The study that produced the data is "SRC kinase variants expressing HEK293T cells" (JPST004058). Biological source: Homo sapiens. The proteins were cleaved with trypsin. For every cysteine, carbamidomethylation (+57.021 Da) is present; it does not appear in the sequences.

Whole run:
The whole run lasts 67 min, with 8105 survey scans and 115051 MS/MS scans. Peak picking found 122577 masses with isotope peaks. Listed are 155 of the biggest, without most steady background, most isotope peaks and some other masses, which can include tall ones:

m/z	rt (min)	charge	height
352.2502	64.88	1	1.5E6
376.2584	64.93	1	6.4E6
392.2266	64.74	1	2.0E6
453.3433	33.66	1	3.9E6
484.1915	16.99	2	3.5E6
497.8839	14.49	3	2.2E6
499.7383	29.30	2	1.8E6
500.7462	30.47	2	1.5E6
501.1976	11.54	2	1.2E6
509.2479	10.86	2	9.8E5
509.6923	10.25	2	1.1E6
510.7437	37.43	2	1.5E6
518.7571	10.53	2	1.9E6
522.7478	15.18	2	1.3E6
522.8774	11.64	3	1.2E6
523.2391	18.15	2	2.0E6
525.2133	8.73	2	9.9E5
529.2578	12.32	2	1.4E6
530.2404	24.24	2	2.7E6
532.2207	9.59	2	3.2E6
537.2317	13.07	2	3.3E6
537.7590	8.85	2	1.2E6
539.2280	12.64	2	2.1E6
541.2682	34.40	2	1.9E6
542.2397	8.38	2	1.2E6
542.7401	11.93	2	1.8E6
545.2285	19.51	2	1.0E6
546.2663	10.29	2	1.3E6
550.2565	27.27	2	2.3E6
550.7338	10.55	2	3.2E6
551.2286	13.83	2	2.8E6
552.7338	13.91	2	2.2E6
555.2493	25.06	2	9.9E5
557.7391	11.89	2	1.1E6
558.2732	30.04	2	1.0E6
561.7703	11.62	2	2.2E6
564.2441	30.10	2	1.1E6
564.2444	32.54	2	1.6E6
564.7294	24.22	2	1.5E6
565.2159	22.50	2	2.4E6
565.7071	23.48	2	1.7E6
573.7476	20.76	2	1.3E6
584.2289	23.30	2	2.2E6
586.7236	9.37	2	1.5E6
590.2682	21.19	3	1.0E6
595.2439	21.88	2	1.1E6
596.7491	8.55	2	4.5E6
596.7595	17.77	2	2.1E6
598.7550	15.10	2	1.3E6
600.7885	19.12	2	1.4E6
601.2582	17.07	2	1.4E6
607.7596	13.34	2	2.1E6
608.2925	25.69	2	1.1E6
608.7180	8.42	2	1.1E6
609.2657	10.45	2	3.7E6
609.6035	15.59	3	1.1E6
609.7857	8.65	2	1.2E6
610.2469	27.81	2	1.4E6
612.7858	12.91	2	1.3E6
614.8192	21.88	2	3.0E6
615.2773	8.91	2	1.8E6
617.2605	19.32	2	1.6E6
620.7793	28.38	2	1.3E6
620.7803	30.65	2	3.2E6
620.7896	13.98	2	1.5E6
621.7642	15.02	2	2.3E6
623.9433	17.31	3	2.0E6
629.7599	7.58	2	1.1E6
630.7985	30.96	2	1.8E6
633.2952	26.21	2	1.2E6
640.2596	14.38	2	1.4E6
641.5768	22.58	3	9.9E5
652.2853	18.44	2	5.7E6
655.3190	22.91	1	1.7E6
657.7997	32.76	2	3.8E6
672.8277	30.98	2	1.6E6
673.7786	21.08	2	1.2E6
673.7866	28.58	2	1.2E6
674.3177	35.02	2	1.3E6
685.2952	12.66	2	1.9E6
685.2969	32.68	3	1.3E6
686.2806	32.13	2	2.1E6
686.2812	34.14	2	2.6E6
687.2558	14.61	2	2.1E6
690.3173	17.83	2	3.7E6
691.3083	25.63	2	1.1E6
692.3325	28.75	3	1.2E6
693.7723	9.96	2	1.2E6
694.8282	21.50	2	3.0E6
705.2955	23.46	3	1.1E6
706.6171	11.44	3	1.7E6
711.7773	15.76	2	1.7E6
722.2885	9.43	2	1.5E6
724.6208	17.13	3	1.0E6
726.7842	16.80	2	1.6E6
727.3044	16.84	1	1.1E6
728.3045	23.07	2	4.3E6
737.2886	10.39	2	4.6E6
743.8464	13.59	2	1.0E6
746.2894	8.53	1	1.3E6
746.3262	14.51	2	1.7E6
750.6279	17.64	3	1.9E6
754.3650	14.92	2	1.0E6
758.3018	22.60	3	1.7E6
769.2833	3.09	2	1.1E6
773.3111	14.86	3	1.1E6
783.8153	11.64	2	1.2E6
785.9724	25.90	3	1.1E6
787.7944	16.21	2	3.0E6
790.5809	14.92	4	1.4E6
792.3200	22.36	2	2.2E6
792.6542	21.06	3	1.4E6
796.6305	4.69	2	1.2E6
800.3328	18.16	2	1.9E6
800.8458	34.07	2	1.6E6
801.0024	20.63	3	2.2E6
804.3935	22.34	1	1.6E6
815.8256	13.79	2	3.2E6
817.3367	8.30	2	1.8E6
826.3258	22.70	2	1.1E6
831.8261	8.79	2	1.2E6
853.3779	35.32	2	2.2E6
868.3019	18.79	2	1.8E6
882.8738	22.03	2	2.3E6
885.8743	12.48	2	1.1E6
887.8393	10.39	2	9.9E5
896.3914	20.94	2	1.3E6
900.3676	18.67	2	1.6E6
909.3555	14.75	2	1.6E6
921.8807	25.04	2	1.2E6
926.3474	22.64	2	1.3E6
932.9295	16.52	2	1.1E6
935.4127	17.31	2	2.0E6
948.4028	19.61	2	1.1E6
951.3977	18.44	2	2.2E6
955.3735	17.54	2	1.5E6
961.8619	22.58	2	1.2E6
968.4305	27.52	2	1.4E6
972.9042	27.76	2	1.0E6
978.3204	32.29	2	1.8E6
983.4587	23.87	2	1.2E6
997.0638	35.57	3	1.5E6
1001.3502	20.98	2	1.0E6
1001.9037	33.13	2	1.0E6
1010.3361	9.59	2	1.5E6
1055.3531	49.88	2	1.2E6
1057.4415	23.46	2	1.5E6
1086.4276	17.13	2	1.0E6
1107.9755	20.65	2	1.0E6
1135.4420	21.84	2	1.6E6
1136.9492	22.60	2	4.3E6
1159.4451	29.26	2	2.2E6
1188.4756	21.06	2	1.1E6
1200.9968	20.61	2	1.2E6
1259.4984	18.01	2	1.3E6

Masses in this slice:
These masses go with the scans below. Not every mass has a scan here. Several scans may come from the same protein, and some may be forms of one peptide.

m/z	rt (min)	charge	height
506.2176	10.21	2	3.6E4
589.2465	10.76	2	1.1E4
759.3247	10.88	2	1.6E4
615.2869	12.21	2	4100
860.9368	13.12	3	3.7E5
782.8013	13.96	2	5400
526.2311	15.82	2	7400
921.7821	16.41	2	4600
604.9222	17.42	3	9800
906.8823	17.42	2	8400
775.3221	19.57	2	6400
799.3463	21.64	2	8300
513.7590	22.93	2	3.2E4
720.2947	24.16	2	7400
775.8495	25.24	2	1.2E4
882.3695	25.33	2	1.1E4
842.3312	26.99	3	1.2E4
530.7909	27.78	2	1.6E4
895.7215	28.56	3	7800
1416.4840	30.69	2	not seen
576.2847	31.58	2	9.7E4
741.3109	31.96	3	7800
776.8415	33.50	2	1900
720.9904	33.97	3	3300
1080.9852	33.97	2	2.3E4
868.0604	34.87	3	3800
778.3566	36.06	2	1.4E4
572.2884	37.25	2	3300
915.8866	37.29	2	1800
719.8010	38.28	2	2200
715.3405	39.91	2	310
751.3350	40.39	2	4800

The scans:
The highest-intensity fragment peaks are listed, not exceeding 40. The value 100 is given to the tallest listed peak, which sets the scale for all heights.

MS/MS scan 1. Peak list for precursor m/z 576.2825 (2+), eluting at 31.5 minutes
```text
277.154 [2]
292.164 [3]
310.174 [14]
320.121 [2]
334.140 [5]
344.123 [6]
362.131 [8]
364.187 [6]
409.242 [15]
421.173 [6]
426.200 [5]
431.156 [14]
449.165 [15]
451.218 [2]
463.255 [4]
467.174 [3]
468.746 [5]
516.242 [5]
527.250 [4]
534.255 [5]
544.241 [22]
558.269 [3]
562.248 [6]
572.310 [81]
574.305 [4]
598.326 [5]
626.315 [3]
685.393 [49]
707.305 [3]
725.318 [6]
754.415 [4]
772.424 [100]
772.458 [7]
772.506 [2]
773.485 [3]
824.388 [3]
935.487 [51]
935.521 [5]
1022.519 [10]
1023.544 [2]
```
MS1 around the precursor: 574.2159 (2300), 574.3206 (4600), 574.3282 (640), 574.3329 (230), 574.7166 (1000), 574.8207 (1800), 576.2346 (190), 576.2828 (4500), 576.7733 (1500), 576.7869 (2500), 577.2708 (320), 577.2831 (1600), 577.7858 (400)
Top hit: ESYSIYVYK (prob. 0.99)
Protein: Histone H2B type 3-B (H2BC26, Q8N257) (or a close relative)
Assigned peaks: int(IY) at 277.154, y2-18 at 292.164, y2 at 310.174, b3-18 at 362.131, int(YSI) at 364.187, y3 at 409.242, int(YVY) at 426.200, b4-18 at 449.165, int(SYSI) at 451.218, int(SIYV) at 463.255, b4 at 467.174, int(YSIY) at 527.250, b5-18 at 562.248, y4 at 572.310, y5 at 685.393, b6-18 at 725.318, y6-18 at 754.415, y6 at 772.424, b7-18 at 824.388, y7 at 935.487, y8 at 1022.519

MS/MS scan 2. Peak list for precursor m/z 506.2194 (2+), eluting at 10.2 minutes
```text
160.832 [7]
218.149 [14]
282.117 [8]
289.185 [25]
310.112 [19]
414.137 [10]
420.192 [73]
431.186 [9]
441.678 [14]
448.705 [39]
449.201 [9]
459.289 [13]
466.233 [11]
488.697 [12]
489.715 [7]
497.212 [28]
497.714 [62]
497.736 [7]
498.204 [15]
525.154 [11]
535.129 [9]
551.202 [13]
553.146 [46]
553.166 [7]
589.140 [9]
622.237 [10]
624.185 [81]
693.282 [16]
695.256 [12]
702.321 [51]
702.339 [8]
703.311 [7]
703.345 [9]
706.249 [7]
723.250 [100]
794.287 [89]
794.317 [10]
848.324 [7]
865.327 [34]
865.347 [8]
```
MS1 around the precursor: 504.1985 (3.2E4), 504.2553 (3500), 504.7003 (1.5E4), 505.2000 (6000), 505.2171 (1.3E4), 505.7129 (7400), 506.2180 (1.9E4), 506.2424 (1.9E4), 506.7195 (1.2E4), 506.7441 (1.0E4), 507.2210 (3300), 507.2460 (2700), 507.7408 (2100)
Top hit: DGHY[+79.9663]AVAAK (prob. 0.99)
Protein: Gem-associated protein 5 (GEMIN5, Q8TEQ6)
Assigned peaks: y2 at 218.149, a3 at 282.117, y3 at 289.185, b3 at 310.112, y7^2 at 420.192, y8^2 at 448.705, y5 at 459.289, precursor-18^2 at 497.212, precursor-17^2 at 497.714, b4-18 at 535.129, int(HY[+79.9663]AV) at 551.202, b4 at 553.146, b5 at 624.185, a6 at 695.256, y6 at 702.321, b6 at 723.250, b7 at 794.287, b8 at 865.327

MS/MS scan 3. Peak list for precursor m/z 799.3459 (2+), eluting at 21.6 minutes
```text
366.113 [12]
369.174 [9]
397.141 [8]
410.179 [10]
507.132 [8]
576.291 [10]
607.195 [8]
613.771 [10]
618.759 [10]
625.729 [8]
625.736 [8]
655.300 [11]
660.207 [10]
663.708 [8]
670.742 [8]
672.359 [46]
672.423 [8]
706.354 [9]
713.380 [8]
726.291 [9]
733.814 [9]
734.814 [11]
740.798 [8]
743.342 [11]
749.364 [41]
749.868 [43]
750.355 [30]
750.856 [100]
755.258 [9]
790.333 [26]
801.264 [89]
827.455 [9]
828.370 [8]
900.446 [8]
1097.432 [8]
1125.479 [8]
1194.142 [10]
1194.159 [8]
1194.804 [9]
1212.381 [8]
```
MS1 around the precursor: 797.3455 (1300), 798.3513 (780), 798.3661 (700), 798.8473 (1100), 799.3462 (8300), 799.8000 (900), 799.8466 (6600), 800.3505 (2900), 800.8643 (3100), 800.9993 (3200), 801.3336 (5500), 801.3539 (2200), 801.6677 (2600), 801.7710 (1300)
Top hit: AWDKES[+79.9663]EPAEEVK (prob. 0.90)
Protein: DNA polymerase alpha catalytic subunit (POLA1, P09884)
Assigned peaks: y6 at 672.359, b12^2 at 726.291, precursor-98^2 at 750.355, precursor-18^2 at 790.333, y9 at 1097.432, b10-98 at 1125.479

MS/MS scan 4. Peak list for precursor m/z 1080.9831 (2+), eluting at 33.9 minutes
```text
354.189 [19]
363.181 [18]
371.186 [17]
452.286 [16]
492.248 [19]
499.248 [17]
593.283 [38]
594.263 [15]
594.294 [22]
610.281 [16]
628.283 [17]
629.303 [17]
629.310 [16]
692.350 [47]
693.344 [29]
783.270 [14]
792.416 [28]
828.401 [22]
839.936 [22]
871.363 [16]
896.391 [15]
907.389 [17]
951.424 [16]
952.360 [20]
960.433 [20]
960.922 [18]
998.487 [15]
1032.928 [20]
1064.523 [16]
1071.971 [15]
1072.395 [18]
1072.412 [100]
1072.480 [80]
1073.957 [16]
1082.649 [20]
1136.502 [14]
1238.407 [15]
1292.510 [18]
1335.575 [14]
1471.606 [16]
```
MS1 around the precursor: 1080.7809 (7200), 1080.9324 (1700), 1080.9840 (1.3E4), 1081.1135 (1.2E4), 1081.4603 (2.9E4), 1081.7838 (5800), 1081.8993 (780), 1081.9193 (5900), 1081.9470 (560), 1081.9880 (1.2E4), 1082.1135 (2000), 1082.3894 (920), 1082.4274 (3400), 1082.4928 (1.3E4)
Top hit: ELQQELQEY[+79.9663]EVVTESEK (prob. 0.80); ELQQELQEYEVVT[+79.9663]ESEK (prob. 0.10)
Protein: Synapse-associated protein 1 (SYAP1, Q96A49)
Assigned peaks (first sequence): y3 at 363.181, b3 at 371.186, b4 at 499.248, y5 at 593.283, b5-18 at 610.281, b5 at 628.283, y6 at 692.350, y15-17^2 at 951.424, b8 at 998.487, precursor-18^2 at 1071.971, precursor-17^2 at 1072.480, y10 at 1292.510

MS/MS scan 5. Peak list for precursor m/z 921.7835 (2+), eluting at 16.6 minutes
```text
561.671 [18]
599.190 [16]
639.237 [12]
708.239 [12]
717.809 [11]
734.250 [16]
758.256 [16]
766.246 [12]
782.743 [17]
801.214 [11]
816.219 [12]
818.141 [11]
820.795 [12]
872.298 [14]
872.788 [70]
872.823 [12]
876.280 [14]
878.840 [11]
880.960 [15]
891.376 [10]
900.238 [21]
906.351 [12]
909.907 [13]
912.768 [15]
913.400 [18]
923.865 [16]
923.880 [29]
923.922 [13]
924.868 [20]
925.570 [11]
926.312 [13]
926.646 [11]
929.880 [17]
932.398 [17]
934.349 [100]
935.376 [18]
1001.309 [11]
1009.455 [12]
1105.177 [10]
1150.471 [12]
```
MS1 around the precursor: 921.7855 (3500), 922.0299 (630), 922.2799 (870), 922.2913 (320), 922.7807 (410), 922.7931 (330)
Top hit: no reliable match

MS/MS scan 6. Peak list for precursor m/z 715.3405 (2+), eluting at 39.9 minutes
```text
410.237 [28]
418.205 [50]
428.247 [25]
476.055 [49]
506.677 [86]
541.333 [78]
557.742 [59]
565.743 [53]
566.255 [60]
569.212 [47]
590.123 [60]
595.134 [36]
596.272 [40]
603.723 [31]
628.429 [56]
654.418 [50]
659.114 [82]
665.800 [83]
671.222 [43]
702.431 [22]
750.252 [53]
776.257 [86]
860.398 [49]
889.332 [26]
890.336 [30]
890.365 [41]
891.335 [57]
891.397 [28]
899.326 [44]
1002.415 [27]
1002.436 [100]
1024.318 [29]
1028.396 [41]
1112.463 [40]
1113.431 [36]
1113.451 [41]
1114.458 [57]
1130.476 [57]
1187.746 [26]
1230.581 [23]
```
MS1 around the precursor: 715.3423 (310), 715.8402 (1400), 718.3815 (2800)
Top hit: SIVQIIY[+79.9663]DENR (prob. 0.50); SLVQIIY[+79.9663]DENR (prob. 0.50)
Protein: Nuclear receptor corepressor 1 (NCOR1, O75376) (or a close relative)
Assigned peaks (first sequence): b4-18 at 410.237, y3 at 418.205, b4 at 428.247, b5 at 541.333, y8^2 at 565.743, b6 at 654.418, y5 at 776.257, y6 at 889.332, y7 at 1002.436, y8-18 at 1112.463, y8-17 at 1113.451, y8 at 1130.476

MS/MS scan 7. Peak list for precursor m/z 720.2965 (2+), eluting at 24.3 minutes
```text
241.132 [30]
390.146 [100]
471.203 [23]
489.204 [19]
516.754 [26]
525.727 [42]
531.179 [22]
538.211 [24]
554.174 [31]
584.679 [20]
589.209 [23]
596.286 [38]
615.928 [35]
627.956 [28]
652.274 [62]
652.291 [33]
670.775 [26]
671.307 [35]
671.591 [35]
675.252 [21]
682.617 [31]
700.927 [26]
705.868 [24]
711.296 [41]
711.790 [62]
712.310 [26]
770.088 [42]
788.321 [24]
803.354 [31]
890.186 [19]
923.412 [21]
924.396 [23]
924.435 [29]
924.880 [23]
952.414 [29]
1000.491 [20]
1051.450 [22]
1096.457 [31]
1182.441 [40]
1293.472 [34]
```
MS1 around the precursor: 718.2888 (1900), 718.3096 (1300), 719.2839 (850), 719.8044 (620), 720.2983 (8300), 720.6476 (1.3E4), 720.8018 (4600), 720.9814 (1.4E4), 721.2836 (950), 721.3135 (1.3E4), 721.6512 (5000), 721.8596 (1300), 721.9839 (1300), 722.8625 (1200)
Top hit: KESY[+79.9663]SIYVY[+79.9663]K (prob. 0.75); KES[+79.9663]YSIYVY[+79.9663]K (prob. 0.10); KESYS[+79.9663]IYVY[+79.9663]K (prob. 0.10)
Protein: Histone H2B type 3-B (H2BC26, Q8N257) (or a close relative)
Assigned peaks (first sequence): y2 at 390.146, y3 at 489.204, b8^2 at 525.727, int(SY[+79.9663]SI) at 531.179, y4 at 652.274, precursor-98^2 at 671.307, precursor-18^2 at 711.296, precursor-17^2 at 711.790, b6 at 788.321, y8 at 1182.441, b9 at 1293.472

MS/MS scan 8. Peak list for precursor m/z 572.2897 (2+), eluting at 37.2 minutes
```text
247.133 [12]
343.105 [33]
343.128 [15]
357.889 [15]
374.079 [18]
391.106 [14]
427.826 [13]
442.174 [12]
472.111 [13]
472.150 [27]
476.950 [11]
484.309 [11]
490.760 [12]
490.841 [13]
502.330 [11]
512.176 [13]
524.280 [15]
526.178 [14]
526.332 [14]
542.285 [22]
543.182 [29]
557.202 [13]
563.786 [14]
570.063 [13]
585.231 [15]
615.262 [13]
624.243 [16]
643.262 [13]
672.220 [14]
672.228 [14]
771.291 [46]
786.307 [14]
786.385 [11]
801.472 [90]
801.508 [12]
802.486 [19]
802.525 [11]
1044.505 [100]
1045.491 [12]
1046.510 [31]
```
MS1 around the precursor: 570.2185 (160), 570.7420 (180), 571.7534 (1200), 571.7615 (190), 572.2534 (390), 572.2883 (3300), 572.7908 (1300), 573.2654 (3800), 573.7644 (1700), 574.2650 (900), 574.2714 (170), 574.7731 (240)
Top hit: VY[+79.9663]EAVELLK (prob. 0.99)
Protein: Gem-associated protein 5 (GEMIN5, Q8TEQ6)
Assigned peaks: b2 at 343.105, b3 at 472.150, y4-18 at 484.309, y4 at 502.330, b4 at 543.182, precursor-17^2 at 563.786, b5-18 at 624.243, b6 at 771.291, y7 at 801.472, y8 at 1044.505

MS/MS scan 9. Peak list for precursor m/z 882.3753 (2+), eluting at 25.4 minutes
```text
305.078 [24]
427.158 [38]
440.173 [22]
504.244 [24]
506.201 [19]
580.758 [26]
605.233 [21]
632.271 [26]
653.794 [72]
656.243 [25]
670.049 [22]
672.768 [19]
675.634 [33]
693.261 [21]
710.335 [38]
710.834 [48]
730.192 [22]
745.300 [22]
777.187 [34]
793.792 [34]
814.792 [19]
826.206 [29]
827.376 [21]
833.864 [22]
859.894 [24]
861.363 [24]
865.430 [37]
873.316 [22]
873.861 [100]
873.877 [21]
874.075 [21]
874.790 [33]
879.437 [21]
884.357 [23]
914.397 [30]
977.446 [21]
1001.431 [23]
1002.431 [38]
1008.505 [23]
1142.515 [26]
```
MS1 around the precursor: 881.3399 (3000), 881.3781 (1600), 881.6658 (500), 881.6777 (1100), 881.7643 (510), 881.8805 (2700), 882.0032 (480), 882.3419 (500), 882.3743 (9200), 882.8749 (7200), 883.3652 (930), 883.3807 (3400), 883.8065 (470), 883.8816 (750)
Top hit: YT[+79.9663]LFSASSEGQNHSR (prob. 0.85); Y[+79.9663]TLFSASSEGQNHSR (prob. 0.05)
Protein: Gem-associated protein 5 (GEMIN5, Q8TEQ6)
Assigned peaks (first sequence): b4 at 605.233, y12^2 at 653.794, y13^2 at 710.335, y13^2 M+1 at 710.834, b6-18 at 745.300, y7 at 827.376, precursor-17^2 at 873.861, y8 at 914.397, y9 at 1001.431

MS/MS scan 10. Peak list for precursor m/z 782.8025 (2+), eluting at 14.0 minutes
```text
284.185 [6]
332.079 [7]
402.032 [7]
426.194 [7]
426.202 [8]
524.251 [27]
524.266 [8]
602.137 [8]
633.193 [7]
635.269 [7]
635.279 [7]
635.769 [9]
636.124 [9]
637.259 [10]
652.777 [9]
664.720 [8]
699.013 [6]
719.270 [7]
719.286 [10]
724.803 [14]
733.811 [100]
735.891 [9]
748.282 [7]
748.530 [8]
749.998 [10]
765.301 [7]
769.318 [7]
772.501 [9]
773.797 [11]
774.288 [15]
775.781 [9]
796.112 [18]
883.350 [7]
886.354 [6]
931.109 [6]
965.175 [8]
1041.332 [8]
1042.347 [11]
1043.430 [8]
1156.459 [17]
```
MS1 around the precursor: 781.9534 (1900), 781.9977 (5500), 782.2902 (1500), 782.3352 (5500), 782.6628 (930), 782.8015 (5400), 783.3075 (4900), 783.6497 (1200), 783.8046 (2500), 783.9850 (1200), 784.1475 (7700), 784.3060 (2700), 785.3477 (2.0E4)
Top hit: AGS[+79.9663]IDGTDEDPHDR (prob. 0.90)
Protein: U11/U12 small nuclear ribonucleoprotein 35 kDa protein (SNRNP35, Q16560)
Assigned peaks: b5-98 at 426.202, y4 at 524.251, y11^2 at 635.269, y11^2 M+1 at 635.769, precursor-98^2 at 733.811, precursor-18^2 at 773.797, precursor-17^2 at 774.288, y7 at 883.350, b10 at 1041.332, y10 at 1156.459

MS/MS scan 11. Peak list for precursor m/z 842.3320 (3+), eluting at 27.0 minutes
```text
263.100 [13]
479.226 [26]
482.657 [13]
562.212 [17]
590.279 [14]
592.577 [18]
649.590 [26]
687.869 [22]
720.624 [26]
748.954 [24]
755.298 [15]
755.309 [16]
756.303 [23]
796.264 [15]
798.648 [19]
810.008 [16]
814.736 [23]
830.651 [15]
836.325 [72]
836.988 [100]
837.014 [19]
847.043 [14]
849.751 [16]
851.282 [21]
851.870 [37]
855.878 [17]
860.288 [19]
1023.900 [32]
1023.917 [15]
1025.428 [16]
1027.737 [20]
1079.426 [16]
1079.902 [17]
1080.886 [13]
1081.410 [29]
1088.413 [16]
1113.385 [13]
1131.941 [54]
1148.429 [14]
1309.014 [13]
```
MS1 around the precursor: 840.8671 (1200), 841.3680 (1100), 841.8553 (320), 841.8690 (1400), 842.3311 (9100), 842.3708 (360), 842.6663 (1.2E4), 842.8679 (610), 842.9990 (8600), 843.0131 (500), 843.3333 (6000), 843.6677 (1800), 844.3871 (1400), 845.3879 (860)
Top hit: DFSETY[+79.9663]ERY[+79.9663]HTESLQNMSK (prob. 0.75); DFSETYERY[+79.9663]HTES[+79.9663]LQNMSK (prob. 0.05); none of these (prob. 0.20)
Protein: Protein HEXIM1 (HEXIM1, O94992), if the peptide is right
Assigned peaks (first sequence): b2 at 263.100, y4 at 479.226, b5-18 at 562.212, precursor-18^3 at 836.325, b12-17^2 at 851.282, y13^2 at 851.870, y15^2 at 1023.900, y16-18^2 at 1079.426, y16-17^2 at 1079.902, b16^2 at 1080.886, y16^2 at 1088.413, y17^2 at 1131.941

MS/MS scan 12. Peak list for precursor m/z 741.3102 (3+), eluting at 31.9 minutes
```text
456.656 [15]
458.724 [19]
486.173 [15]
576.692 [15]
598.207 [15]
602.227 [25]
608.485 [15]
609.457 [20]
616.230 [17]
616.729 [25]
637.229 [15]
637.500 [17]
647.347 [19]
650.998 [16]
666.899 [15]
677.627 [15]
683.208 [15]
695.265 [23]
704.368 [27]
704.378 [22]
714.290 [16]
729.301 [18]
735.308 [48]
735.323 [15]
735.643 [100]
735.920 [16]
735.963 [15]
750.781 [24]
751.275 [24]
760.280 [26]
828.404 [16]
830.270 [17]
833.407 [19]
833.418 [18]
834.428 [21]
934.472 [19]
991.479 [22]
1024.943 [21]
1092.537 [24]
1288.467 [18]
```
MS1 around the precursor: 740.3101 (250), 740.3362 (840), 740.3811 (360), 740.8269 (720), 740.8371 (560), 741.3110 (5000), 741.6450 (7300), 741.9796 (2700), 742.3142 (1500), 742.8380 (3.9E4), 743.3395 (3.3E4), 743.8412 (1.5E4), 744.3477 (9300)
Top hit: SSSSY[+79.9663]HTWNTGTEGPFVER (prob. 0.60); S[+79.9663]SSSYHTWNTGTEGPFVER (prob. 0.05); SSSS[+79.9663]YHTWNTGTEGPFVER (prob. 0.05); SS[+79.9663]SSYHTWNTGTEGPFVER (prob. 0.05); none of these (prob. 0.25)
Protein: Gem-associated protein 5 (GEMIN5, Q8TEQ6), if the peptide is right
Assigned peaks (first sequence): y8-18^2 at 458.724, b10^2 at 616.230, b10^2 M+1 at 616.729, y5 at 647.347, b12^2 at 695.265, y6 at 704.368, precursor-18^3 at 735.308, precursor-17^3 at 735.643, b13-18^2 at 750.781, b13-17^2 at 751.275, b7 at 830.270, y7 at 833.418, y8 at 934.472, y9 at 991.479, y10 at 1092.537, b11 at 1288.467

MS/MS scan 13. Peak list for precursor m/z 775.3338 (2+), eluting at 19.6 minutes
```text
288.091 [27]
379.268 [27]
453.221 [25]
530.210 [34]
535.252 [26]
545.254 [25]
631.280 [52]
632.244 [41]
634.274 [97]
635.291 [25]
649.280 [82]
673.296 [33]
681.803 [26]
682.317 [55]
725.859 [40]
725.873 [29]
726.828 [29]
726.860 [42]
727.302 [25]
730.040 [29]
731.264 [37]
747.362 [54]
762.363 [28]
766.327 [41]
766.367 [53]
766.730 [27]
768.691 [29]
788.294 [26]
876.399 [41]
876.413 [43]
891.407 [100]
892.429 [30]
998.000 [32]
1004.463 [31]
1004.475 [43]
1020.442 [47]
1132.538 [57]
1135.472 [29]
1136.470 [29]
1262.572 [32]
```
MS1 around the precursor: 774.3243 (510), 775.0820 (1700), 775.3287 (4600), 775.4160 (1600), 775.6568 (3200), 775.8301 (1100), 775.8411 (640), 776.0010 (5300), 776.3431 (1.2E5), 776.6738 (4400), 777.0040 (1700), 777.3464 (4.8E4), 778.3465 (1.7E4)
Top hit: LGDEDEEIDGDTNK (prob. 0.90)
Protein: DNA polymerase alpha catalytic subunit (POLA1, P09884)
Assigned peaks: b5 at 530.210, y6-17 at 632.244, y6 at 649.280, y7 at 762.363, precursor-18^2 at 766.327, b7 at 788.294, y8 at 891.407, y9 at 1020.442, y10 at 1135.472, y10 M+1 at 1136.470
Likely co-fragmented peptide: SVTEQGAELSNEER (2+), giving b5 at 545.254, y5 at 634.274, y6 at 747.362, y9 at 1004.463

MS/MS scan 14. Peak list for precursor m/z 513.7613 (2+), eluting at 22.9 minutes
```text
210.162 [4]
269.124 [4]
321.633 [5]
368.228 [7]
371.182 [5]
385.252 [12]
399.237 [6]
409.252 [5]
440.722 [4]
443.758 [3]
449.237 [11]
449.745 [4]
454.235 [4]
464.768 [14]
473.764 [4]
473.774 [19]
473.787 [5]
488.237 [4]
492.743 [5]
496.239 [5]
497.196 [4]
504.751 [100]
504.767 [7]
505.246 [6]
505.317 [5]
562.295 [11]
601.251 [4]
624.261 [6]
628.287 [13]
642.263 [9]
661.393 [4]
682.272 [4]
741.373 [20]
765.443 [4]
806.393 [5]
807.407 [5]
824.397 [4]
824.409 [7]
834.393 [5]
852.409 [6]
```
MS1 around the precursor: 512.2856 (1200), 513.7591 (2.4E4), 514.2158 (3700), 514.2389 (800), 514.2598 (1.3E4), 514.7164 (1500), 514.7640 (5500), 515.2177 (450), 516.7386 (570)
Top hit: ERLY[+79.9663]PLR (prob. 0.99)
Protein: Large ribosomal subunit protein uL29 (RPL35, P42766)
Assigned peaks: b2-17 at 269.124, b4^2 at 321.633, y3-17 at 368.228, y5^2 at 371.182, y3 at 385.252, b3 at 399.237, y6-17^2 at 440.722, y6^2 at 449.237, precursor-98^2 at 464.768, precursor-18^2 at 504.751, precursor-17^2 at 505.246, b4-18 at 624.261, y4 at 628.287, b4 at 642.263, y5 at 741.373, a6 at 824.409, b6-18 at 834.393, b6 at 852.409

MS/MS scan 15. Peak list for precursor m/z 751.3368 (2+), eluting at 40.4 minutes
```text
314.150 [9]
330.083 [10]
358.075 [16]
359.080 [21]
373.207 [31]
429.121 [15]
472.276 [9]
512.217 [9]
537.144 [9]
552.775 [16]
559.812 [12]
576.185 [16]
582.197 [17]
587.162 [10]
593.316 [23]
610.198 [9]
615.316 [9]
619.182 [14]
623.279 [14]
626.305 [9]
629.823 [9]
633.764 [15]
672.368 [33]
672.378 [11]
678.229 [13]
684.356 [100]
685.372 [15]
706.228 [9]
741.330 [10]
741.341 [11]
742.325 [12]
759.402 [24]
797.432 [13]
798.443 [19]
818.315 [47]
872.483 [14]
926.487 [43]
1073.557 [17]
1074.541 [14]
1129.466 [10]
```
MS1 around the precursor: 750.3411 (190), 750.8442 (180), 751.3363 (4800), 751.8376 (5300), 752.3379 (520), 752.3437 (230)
Top hit: NY[+79.9663]AFEIPDVPEK (prob. 0.99)
Protein: DNA polymerase alpha catalytic subunit (POLA1, P09884)
Assigned peaks: a2 at 330.083, b2 at 358.075, y3 at 373.207, b3 at 429.121, y4 at 472.276, b4 at 576.185, y6 at 684.356, precursor-18^2 at 742.325, y7 at 797.432, b6 at 818.315, y8 at 926.487, y9 at 1073.557, b9 at 1129.466

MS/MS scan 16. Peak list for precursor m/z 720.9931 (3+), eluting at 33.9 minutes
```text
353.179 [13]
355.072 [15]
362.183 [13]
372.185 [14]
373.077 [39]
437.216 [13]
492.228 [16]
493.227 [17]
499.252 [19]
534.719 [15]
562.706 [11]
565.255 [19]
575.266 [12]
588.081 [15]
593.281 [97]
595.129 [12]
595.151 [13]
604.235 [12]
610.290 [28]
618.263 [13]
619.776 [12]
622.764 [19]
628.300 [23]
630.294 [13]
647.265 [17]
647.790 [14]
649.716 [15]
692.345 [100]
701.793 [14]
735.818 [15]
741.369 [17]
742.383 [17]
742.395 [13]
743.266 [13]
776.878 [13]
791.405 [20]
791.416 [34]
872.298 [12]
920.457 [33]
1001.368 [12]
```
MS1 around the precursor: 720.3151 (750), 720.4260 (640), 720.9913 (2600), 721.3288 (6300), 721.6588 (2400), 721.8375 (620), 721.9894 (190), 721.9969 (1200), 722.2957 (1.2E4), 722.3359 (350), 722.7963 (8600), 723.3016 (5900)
Top hit: ELQQELQEY[+79.9663]EVVTESEK (prob. 0.99)
Protein: Synapse-associated protein 1 (SYAP1, Q96A49)
Assigned peaks: b3-18 at 353.179, int(EY[+79.9663]) at 373.077, y4 at 492.228, b4 at 499.252, y5-18 at 575.266, y5 at 593.281, b5-18 at 610.290, b5 at 628.300, y6 at 692.345, y11-18^2 at 701.793, b6 at 741.369, y7 at 791.416, y8 at 920.457

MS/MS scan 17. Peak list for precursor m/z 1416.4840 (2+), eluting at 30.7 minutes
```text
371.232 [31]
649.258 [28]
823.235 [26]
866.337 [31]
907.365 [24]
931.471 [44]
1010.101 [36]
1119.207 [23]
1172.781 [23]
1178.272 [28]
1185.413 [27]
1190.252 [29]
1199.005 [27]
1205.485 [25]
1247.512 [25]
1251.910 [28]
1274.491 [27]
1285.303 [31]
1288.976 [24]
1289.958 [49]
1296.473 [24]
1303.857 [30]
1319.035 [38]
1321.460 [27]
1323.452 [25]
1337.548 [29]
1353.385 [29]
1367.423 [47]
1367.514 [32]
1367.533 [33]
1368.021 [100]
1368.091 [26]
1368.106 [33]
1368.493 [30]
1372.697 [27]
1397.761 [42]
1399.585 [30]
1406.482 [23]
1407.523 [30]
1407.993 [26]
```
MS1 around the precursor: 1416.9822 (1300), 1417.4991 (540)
Top hit: VSALEEDMDDVES[+79.9663]S[+79.9663]EEEEEEDEK (prob. 0.50); VS[+79.9663]ALEEDMDDVESS[+79.9663]EEEEEEDEK (prob. 0.05); VS[+79.9663]ALEEDMDDVES[+79.9663]SEEEEEEDEK (prob. 0.05); none of these (prob. 0.40)
Protein: Pre-mRNA-splicing factor 38A (PRPF38A, Q8NAV1), if the peptide is right
Assigned peaks (first sequence): b4 at 371.232, y5 at 649.258, y7 at 907.365, y21^2 at 1323.452, precursor-98^2 at 1367.514, precursor-98^2 M+1 at 1368.021, precursor-17^2 at 1407.993

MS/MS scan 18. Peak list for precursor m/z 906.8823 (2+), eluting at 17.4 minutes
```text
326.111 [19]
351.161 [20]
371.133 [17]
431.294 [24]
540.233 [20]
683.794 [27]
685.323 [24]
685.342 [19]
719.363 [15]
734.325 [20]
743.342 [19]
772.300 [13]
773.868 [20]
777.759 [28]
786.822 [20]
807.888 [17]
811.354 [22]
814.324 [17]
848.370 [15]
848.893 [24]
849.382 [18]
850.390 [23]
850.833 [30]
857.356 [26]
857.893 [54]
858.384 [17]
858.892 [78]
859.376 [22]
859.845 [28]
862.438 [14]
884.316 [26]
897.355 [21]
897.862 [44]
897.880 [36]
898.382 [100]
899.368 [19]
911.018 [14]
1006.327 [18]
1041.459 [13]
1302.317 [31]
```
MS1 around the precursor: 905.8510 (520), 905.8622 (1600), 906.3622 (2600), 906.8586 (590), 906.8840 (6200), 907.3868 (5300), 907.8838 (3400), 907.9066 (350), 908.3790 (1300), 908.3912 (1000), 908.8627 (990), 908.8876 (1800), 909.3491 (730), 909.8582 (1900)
Top hit: ESEPAEEVKQEADS[+79.9663]GK (prob. 0.60); none of these (prob. 0.40)
Protein: DNA polymerase alpha catalytic subunit (POLA1, P09884), if the peptide is right
Assigned peaks: y3 at 371.133, y13-98^2 at 685.342, y13^2 at 734.325, b7 at 772.300, precursor-98^2 at 857.893, precursor-18^2 at 897.880, precursor-17^2 at 898.382, y9 at 1041.459

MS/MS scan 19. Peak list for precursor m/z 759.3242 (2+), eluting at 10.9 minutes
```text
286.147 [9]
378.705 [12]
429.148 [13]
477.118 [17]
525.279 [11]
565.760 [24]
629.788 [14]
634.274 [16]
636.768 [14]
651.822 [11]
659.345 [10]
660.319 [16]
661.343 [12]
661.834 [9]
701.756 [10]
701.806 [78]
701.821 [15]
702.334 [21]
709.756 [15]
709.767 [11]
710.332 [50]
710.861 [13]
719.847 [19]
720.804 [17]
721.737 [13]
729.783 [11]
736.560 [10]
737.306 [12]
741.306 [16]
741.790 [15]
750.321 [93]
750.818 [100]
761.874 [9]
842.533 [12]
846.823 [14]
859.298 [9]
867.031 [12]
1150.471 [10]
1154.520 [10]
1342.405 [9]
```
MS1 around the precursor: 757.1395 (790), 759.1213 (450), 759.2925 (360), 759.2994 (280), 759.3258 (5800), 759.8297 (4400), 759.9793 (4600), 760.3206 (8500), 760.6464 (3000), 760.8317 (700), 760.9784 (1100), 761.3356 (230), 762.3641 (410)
Top hit: DGSEAY[+79.9663]RPGTTQR (prob. 0.65); DGS[+79.9663]EAYRPGTTQR (prob. 0.25)
Protein: Serine/threonine-protein kinase MARK1 (MARK1, Q9P0L2)
Assigned peaks (first sequence): y2-17 at 286.147, y10^2 at 629.788, y6 at 659.345, y12^2 at 701.806, precursor-98^2 at 710.332, precursor-18^2 at 750.321, precursor-17^2 at 750.818, b7 at 859.298

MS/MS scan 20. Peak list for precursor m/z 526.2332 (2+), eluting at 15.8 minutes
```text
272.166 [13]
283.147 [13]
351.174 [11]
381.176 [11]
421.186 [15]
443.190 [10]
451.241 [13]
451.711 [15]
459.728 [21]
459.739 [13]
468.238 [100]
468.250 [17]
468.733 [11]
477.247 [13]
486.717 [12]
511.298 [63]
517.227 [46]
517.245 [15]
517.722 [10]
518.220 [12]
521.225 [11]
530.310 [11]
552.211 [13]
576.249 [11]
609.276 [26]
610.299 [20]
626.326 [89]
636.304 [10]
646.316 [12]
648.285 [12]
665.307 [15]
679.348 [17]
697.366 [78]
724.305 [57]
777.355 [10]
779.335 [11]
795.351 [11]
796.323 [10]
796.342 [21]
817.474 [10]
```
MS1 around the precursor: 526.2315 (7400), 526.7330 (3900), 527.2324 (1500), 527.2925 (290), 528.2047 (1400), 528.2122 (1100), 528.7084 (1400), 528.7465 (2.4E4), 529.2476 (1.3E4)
Top hit: QQADGLS[+79.9663]PR (prob. 0.90)
Protein: Zinc finger BED domain-containing protein 4 (ZBED4, O75132)
Assigned peaks: b4 at 443.190, precursor-98^2 at 477.247, y5-98 at 511.298, precursor-18^2 at 517.227, precursor-17^2 at 517.722, precursor-17^2 M+1 at 518.220, y5 at 609.276, y6-98 at 626.326, y7-98 at 697.366, y6 at 724.305, y7 at 795.351

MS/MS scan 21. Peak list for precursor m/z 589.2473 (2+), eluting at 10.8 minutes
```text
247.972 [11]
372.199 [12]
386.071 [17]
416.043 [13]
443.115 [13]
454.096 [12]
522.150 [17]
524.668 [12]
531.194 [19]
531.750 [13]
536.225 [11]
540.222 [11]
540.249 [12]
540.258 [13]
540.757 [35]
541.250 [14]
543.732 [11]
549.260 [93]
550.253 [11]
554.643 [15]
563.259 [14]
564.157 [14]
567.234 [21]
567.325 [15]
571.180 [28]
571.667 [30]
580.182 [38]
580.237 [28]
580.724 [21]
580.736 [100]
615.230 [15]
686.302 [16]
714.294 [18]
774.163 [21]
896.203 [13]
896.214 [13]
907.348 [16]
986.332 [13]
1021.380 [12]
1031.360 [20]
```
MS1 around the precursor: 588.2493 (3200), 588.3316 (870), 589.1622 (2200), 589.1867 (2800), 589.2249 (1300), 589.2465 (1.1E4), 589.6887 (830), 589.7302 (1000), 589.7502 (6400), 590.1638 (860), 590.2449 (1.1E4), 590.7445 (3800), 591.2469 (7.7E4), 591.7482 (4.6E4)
Top hit: RNTY[+79.9663]VCER (prob. 0.99)
Protein: Serine/threonine-protein kinase MARK1 (MARK1, Q9P0L2)
Assigned peaks: b3 at 372.199, precursor-98^2 at 540.258, y4 at 563.259, precursor-18^2 at 580.237, precursor-17^2 at 580.736, b4 at 615.230, a5 at 686.302, b5 at 714.294, y6 at 907.348, b7-17 at 986.332, y7 at 1021.380

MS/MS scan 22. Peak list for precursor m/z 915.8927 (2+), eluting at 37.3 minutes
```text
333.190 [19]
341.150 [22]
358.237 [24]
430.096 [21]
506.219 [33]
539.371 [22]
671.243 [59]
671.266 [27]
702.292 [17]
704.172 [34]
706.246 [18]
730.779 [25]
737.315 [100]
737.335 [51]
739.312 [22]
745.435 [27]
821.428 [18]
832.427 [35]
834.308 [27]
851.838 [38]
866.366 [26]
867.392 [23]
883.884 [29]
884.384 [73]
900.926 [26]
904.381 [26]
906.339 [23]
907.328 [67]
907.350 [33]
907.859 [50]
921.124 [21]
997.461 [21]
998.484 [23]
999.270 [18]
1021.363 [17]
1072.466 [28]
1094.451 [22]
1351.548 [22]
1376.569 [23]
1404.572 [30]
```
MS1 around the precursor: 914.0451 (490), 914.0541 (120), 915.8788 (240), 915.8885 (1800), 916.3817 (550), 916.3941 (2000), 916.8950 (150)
Top hit: LQDAY[+79.9663]YIFQEM[+15.9949]ADK (prob. 0.85); none of these (prob. 0.15)
Protein: Coatomer subunit epsilon (COPE, O14579)
Assigned peaks: b5 at 671.243, y10^2 at 702.292, y6 at 737.315, b6 at 834.308, y7-18 at 866.366, precursor-64^2 at 883.884, y7 at 884.384, y8 at 997.461, b8 at 1094.451, b10 at 1351.548

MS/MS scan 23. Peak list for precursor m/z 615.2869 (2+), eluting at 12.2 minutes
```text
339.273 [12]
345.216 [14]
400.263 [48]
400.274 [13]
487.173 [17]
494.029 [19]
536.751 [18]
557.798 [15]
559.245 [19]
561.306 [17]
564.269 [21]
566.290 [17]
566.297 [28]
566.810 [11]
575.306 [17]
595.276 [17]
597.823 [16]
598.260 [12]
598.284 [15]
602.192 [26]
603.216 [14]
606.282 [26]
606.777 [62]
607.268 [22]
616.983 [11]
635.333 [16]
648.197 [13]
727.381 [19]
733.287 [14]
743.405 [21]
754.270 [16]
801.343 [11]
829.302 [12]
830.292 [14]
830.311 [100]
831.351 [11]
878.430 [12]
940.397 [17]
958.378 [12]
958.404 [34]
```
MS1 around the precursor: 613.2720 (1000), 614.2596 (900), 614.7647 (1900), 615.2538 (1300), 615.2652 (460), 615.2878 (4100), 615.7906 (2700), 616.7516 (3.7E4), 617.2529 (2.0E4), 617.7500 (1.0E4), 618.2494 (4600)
Top hit: SY[+79.9663]RDLDKPR (prob. 0.90)
Protein: Pre-mRNA-splicing factor 38A (PRPF38A, Q8NAV1)
Assigned peaks: y3 at 400.263, b3 at 487.173, precursor-98^2 at 566.297, b4 at 602.192, precursor-18^2 at 606.282, precursor-17^2 at 606.777, y6 at 743.405, b6 at 830.311, b7-18 at 940.397, b7 at 958.404

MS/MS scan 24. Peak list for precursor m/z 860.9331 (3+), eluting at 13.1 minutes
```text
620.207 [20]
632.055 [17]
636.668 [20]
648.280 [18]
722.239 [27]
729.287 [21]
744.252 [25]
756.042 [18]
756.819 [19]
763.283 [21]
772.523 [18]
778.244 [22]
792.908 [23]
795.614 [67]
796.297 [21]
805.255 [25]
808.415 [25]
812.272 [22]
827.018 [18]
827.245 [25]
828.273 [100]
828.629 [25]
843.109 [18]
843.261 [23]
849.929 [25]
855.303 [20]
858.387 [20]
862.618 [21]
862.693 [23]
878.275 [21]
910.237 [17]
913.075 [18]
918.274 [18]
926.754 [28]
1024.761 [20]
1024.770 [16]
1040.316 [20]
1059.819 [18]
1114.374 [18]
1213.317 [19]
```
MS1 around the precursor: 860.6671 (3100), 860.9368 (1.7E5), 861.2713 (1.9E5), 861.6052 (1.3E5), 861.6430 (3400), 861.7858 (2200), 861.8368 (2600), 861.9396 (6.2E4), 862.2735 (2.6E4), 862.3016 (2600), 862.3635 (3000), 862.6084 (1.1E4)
Top hit: unassigned

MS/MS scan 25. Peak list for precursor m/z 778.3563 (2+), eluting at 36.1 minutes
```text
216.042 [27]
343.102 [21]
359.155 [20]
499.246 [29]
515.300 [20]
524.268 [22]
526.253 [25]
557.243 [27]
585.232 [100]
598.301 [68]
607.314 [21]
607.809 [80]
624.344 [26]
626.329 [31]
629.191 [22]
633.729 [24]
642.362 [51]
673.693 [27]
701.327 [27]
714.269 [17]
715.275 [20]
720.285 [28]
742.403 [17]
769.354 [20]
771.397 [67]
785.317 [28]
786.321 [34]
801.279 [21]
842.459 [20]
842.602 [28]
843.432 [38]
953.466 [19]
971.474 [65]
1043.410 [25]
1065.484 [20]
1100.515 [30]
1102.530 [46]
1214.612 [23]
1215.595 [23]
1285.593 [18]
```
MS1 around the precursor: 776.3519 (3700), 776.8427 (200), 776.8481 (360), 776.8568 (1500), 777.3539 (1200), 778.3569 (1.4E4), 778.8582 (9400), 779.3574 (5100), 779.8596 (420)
Top hit: Y[+79.9663]VLEEAEQLEPR (prob. 0.99)
Protein: Pre-mRNA-splicing factor 38A (PRPF38A, Q8NAV1)
Assigned peaks: a1 at 216.042, b2 at 343.102, b4 at 585.232, y10-18^2 at 598.301, y10^2 at 607.314, y5-18 at 624.344, y5 at 642.362, b5 at 714.269, precursor-18^2 at 769.354, y6 at 771.397, b6 at 785.317, y8-18 at 953.466, y8 at 971.474, y9 at 1100.515

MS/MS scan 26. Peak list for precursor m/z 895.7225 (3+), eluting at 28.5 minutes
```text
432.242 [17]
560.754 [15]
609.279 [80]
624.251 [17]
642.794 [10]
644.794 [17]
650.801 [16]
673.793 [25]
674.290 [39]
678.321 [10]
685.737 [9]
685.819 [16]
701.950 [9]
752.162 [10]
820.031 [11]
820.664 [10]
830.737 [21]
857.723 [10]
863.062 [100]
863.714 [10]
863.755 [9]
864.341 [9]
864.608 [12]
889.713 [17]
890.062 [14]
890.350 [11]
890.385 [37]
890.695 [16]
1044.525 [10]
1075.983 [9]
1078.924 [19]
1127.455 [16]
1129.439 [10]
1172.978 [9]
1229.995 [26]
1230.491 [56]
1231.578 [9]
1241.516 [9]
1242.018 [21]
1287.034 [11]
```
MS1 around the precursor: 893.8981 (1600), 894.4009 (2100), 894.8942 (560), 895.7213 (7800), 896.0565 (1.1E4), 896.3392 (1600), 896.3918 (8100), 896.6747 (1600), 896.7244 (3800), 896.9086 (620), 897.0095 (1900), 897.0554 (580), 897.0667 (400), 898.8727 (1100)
Top hit: LLNSTNREDEDT[+79.9663]PPNS[+79.9663]PNVDLGK (prob. 0.80); none of these (prob. 0.20)
Protein: FYVE, RhoGEF and PH domain-containing protein 1 (FGD1, P98174), if the peptide is right
Assigned peaks: y4 at 432.242, y10^2 at 560.754, y11^2 at 609.279, y12-98^2 at 650.801, b12-98^2 at 685.819, precursor-98^3 at 863.062, precursor-18^3 at 889.713, y18^2 at 1078.924, b19^2 at 1127.455, y19^2 at 1129.439, y20^2 at 1172.978, y21^2 at 1229.995, y21^2 M+1 at 1230.491, b21^2 at 1241.516, b21^2 M+1 at 1242.018

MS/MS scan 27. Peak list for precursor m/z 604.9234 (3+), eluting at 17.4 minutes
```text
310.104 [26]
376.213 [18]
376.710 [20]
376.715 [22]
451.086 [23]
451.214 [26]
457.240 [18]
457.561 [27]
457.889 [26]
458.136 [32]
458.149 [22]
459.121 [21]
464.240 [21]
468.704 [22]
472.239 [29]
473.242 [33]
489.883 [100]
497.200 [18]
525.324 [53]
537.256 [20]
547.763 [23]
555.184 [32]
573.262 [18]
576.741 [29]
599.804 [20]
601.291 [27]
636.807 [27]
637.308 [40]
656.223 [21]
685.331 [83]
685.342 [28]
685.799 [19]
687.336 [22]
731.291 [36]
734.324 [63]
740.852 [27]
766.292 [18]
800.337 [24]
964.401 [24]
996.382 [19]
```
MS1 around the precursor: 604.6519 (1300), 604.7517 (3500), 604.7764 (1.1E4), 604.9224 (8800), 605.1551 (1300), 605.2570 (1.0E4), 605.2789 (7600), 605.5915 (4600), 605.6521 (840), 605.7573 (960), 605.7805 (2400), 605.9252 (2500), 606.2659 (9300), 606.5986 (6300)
Top hit: ESEPAEEVKQEADS[+79.9663]GK (prob. 0.90)
Protein: DNA polymerase alpha catalytic subunit (POLA1, P09884)
Assigned peaks: int(KQEA) at 457.240, y9-98^2 at 472.239, y13^3 at 489.883, y10-18^2 at 576.741, y11-98^2 at 601.291, y12-98^2 at 636.807, y12-98^2 M+1 at 637.308, y13-98^2 at 685.331, y12^2 at 685.799, y13^2 at 734.324

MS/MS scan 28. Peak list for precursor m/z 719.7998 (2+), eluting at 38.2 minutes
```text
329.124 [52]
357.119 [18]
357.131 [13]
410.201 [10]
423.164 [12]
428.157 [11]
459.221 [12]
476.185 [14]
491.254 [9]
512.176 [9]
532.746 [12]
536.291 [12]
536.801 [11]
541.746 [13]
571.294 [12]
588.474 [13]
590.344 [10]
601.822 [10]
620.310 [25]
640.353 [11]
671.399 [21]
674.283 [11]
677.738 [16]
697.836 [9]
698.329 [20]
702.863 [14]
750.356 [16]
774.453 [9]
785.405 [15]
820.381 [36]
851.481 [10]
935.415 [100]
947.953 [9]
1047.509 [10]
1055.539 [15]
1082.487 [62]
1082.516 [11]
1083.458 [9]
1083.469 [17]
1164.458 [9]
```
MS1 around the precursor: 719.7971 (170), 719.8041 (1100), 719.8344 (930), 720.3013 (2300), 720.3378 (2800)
Top hit: Y[+79.9663]IFDAECALEK (prob. 0.90)
Protein: DNA polymerase alpha catalytic subunit (POLA1, P09884)
Assigned peaks: a2 at 329.124, b2 at 357.119, y9-18^2 at 532.746, y9^2 at 541.746, y5 at 620.310, y7 at 820.381, y8 at 935.415, y9 at 1082.487

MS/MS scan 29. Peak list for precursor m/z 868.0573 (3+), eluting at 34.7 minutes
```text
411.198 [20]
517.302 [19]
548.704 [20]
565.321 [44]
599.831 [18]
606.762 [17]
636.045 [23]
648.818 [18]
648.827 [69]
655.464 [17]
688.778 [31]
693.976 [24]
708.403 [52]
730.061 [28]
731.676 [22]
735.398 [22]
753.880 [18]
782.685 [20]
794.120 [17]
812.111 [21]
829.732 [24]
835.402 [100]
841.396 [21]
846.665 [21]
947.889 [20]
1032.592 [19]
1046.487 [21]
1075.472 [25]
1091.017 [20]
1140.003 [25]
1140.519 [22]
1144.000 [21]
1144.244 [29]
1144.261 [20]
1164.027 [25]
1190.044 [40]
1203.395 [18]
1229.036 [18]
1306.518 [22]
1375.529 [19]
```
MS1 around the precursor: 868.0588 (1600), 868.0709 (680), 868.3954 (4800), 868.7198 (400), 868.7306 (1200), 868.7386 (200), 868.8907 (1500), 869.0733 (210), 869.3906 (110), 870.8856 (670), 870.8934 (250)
Top hit: SHVSSEPY[+79.9663]EPIS[+79.9663]PPQVPVVHEK (prob. 0.80); SHVSS[+79.9663]EPYEPIS[+79.9663]PPQVPVVHEK (prob. 0.10)
Protein: Nuclear receptor corepressor 1 (NCOR1, O75376)
Assigned peaks (first sequence): b4 at 411.198, b9^2 at 548.704, y10^2 at 565.321, y11-98^2 at 599.831, y11^2 at 648.818, y6 at 708.403, y13^2 at 753.880, precursor-98^3 at 835.402, b16^2 at 947.889, y9 at 1032.592, b19-98^2 at 1046.487, y19-98^2 at 1091.017, y19^2 at 1140.003, b20^2 at 1164.027, b11 at 1306.518, b12-98 at 1375.529

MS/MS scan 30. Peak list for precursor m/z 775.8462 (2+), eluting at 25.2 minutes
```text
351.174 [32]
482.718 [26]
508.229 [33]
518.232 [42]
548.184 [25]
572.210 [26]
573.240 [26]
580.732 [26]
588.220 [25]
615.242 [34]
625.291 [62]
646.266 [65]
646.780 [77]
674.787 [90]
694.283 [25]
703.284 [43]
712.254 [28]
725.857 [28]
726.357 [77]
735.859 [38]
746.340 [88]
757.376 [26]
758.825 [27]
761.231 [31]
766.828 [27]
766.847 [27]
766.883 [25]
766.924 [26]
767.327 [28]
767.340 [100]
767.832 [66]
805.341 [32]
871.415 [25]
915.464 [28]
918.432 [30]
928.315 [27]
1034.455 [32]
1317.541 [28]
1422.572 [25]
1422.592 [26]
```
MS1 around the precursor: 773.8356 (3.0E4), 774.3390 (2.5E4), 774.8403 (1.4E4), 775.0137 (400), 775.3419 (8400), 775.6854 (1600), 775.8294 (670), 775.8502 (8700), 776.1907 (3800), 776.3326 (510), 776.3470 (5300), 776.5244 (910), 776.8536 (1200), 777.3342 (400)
Top hit: KMEEDIY[+79.9663]TNLSK (prob. 0.95)
Protein: Nesprin-2 (SYNE2, Q8WXH0)
Assigned peaks: y8-18^2 at 508.229, b4 at 518.232, int(IY[+79.9663]TN) at 572.210, y9-17^2 at 573.240, b5-18 at 615.242, y10^2 at 646.266, b11-17^2 at 694.283, y11-17^2 at 703.284, b6 at 746.340, precursor-18^2 at 766.847, precursor-17^2 at 767.327, y6 at 805.341, y7 at 918.432, b10 at 1317.541, y11 at 1422.592

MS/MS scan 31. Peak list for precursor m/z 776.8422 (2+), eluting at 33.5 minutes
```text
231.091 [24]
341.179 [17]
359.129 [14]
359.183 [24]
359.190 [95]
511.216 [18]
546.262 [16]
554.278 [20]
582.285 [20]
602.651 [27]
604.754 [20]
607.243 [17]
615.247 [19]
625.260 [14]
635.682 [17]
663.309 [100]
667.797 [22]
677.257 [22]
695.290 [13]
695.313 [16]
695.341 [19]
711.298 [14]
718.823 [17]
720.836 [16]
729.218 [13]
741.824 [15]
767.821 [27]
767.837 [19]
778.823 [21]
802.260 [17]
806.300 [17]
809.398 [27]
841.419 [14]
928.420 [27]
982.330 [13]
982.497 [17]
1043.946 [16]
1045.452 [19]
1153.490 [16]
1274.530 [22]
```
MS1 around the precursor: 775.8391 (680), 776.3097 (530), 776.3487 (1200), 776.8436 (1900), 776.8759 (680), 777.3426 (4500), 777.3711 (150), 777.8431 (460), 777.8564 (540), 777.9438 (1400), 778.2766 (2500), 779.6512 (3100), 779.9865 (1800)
Top hit: AFYENNY[+79.9663]IVPDK (prob. 0.70); none of these (prob. 0.30)
Protein: DNA polymerase alpha catalytic subunit (POLA1, P09884), if the peptide is right
Assigned peaks: y3-18 at 341.179, y3 at 359.190, b4 at 511.216, b5-18 at 607.243, b5 at 625.260, precursor-18^2 at 767.837, y7 at 928.420, b7 at 982.330, y9-18 at 1153.490

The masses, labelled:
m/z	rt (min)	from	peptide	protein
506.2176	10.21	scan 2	DGHY[+79.9663]AVAAK	GEMIN5
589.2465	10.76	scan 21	RNTY[+79.9663]VCER	MARK1
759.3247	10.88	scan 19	DGSEAY[+79.9663]RPGTTQR (site uncertain)	MARK1
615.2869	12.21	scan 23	SY[+79.9663]RDLDKPR	PRPF38A
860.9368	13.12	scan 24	unknown	-
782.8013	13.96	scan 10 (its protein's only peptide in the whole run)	AGS[+79.9663]IDGTDEDPHDR	SNRNP35 (rests on one peptide)
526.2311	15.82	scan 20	QQADGLS[+79.9663]PR	ZBED4
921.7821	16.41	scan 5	unknown	-
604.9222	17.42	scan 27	ESEPAEEVKQEADS[+79.9663]GK	POLA1
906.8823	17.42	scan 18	ESEPAEEVKQEADS[+79.9663]GK (uncertain)	POLA1, if the peptide is right
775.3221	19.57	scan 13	LGDEDEEIDGDTNK	POLA1
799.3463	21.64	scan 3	AWDKES[+79.9663]EPAEEVK	POLA1
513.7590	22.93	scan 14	ERLY[+79.9663]PLR	RPL35
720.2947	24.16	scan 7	KESY[+79.9663]SIYVY[+79.9663]K (site uncertain)	H2BC26 (or a close relative)
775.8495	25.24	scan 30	KMEEDIY[+79.9663]TNLSK	SYNE2
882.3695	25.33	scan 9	YT[+79.9663]LFSASSEGQNHSR (site uncertain)	GEMIN5
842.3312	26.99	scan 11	DFSETY[+79.9663]ERY[+79.9663]HTESLQNMSK (uncertain)	HEXIM1, if the peptide is right
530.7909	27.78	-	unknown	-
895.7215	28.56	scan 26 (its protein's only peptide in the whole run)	LLNSTNREDEDT[+79.9663]PPNS[+79.9663]PNVDLGK (uncertain)	FGD1, if the peptide is right (rests on one peptide)
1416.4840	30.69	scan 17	VSALEEDMDDVES[+79.9663]S[+79.9663]EEEEEEDEK (only a guess)	PRPF38A, if the peptide is right
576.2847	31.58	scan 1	ESYSIYVYK	H2BC26 (or a close relative)
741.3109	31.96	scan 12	SSSSY[+79.9663]HTWNTGTEGPFVER (uncertain)	GEMIN5, if the peptide is right
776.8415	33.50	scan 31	AFYENNY[+79.9663]IVPDK (uncertain)	POLA1, if the peptide is right
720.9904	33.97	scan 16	ELQQELQEY[+79.9663]EVVTESEK	SYAP1
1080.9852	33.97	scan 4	ELQQELQEY[+79.9663]EVVTESEK (site uncertain)	SYAP1
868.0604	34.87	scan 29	SHVSSEPY[+79.9663]EPIS[+79.9663]PPQVPVVHEK (site uncertain)	NCOR1
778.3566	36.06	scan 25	Y[+79.9663]VLEEAEQLEPR	PRPF38A
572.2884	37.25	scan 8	VY[+79.9663]EAVELLK	GEMIN5
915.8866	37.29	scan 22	LQDAY[+79.9663]YIFQEM[+15.9949]ADK	COPE
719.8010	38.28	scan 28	Y[+79.9663]IFDAECALEK	POLA1
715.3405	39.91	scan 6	SIVQIIY[+79.9663]DENR (I or L uncertain)	NCOR1 (or a close relative)
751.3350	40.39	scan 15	NY[+79.9663]AFEIPDVPEK	POLA1

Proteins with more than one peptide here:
- Scans 1 and 7: 2 peptides of Histone H2B type 3-B (H2BC26, Q8N257). These scans cover residues 35-44 of its 126 residues. Each could also come from a close relative.
- Scans 2, 8 and 9: 3 peptides of Gem-associated protein 5 (GEMIN5, Q8TEQ6). These scans cover residues 321-335, 991-999 and 1036-1044 of its 1508 residues. Scan 12 may belong here too.
- Scans 3, 13, 15, 27 and 28: 5 peptides of DNA polymerase alpha catalytic subunit (POLA1, P09884). These scans cover residues 272-291, 438-449, 816-829 and 1397-1407 of its 1462 residues. Scans 18 and 31 may belong here too.
- Scans 6 and 29: 2 peptides of Nuclear receptor corepressor 1 (NCOR1, O75376). These scans cover residues 234-244 and 2140-2161 of its 2440 residues. 1 of the peptides could also come from a close relative.
- Scans 19 and 21: 2 peptides of Serine/threonine-protein kinase MARK1 (MARK1, Q9P0L2). These scans cover residues 502-509 and 571-583 of its 795 residues.
- Scans 23 and 25: 2 peptides of Pre-mRNA-splicing factor 38A (PRPF38A, Q8NAV1). These scans cover residues 169-180 and 216-224 of its 312 residues. Scan 17 may belong here too.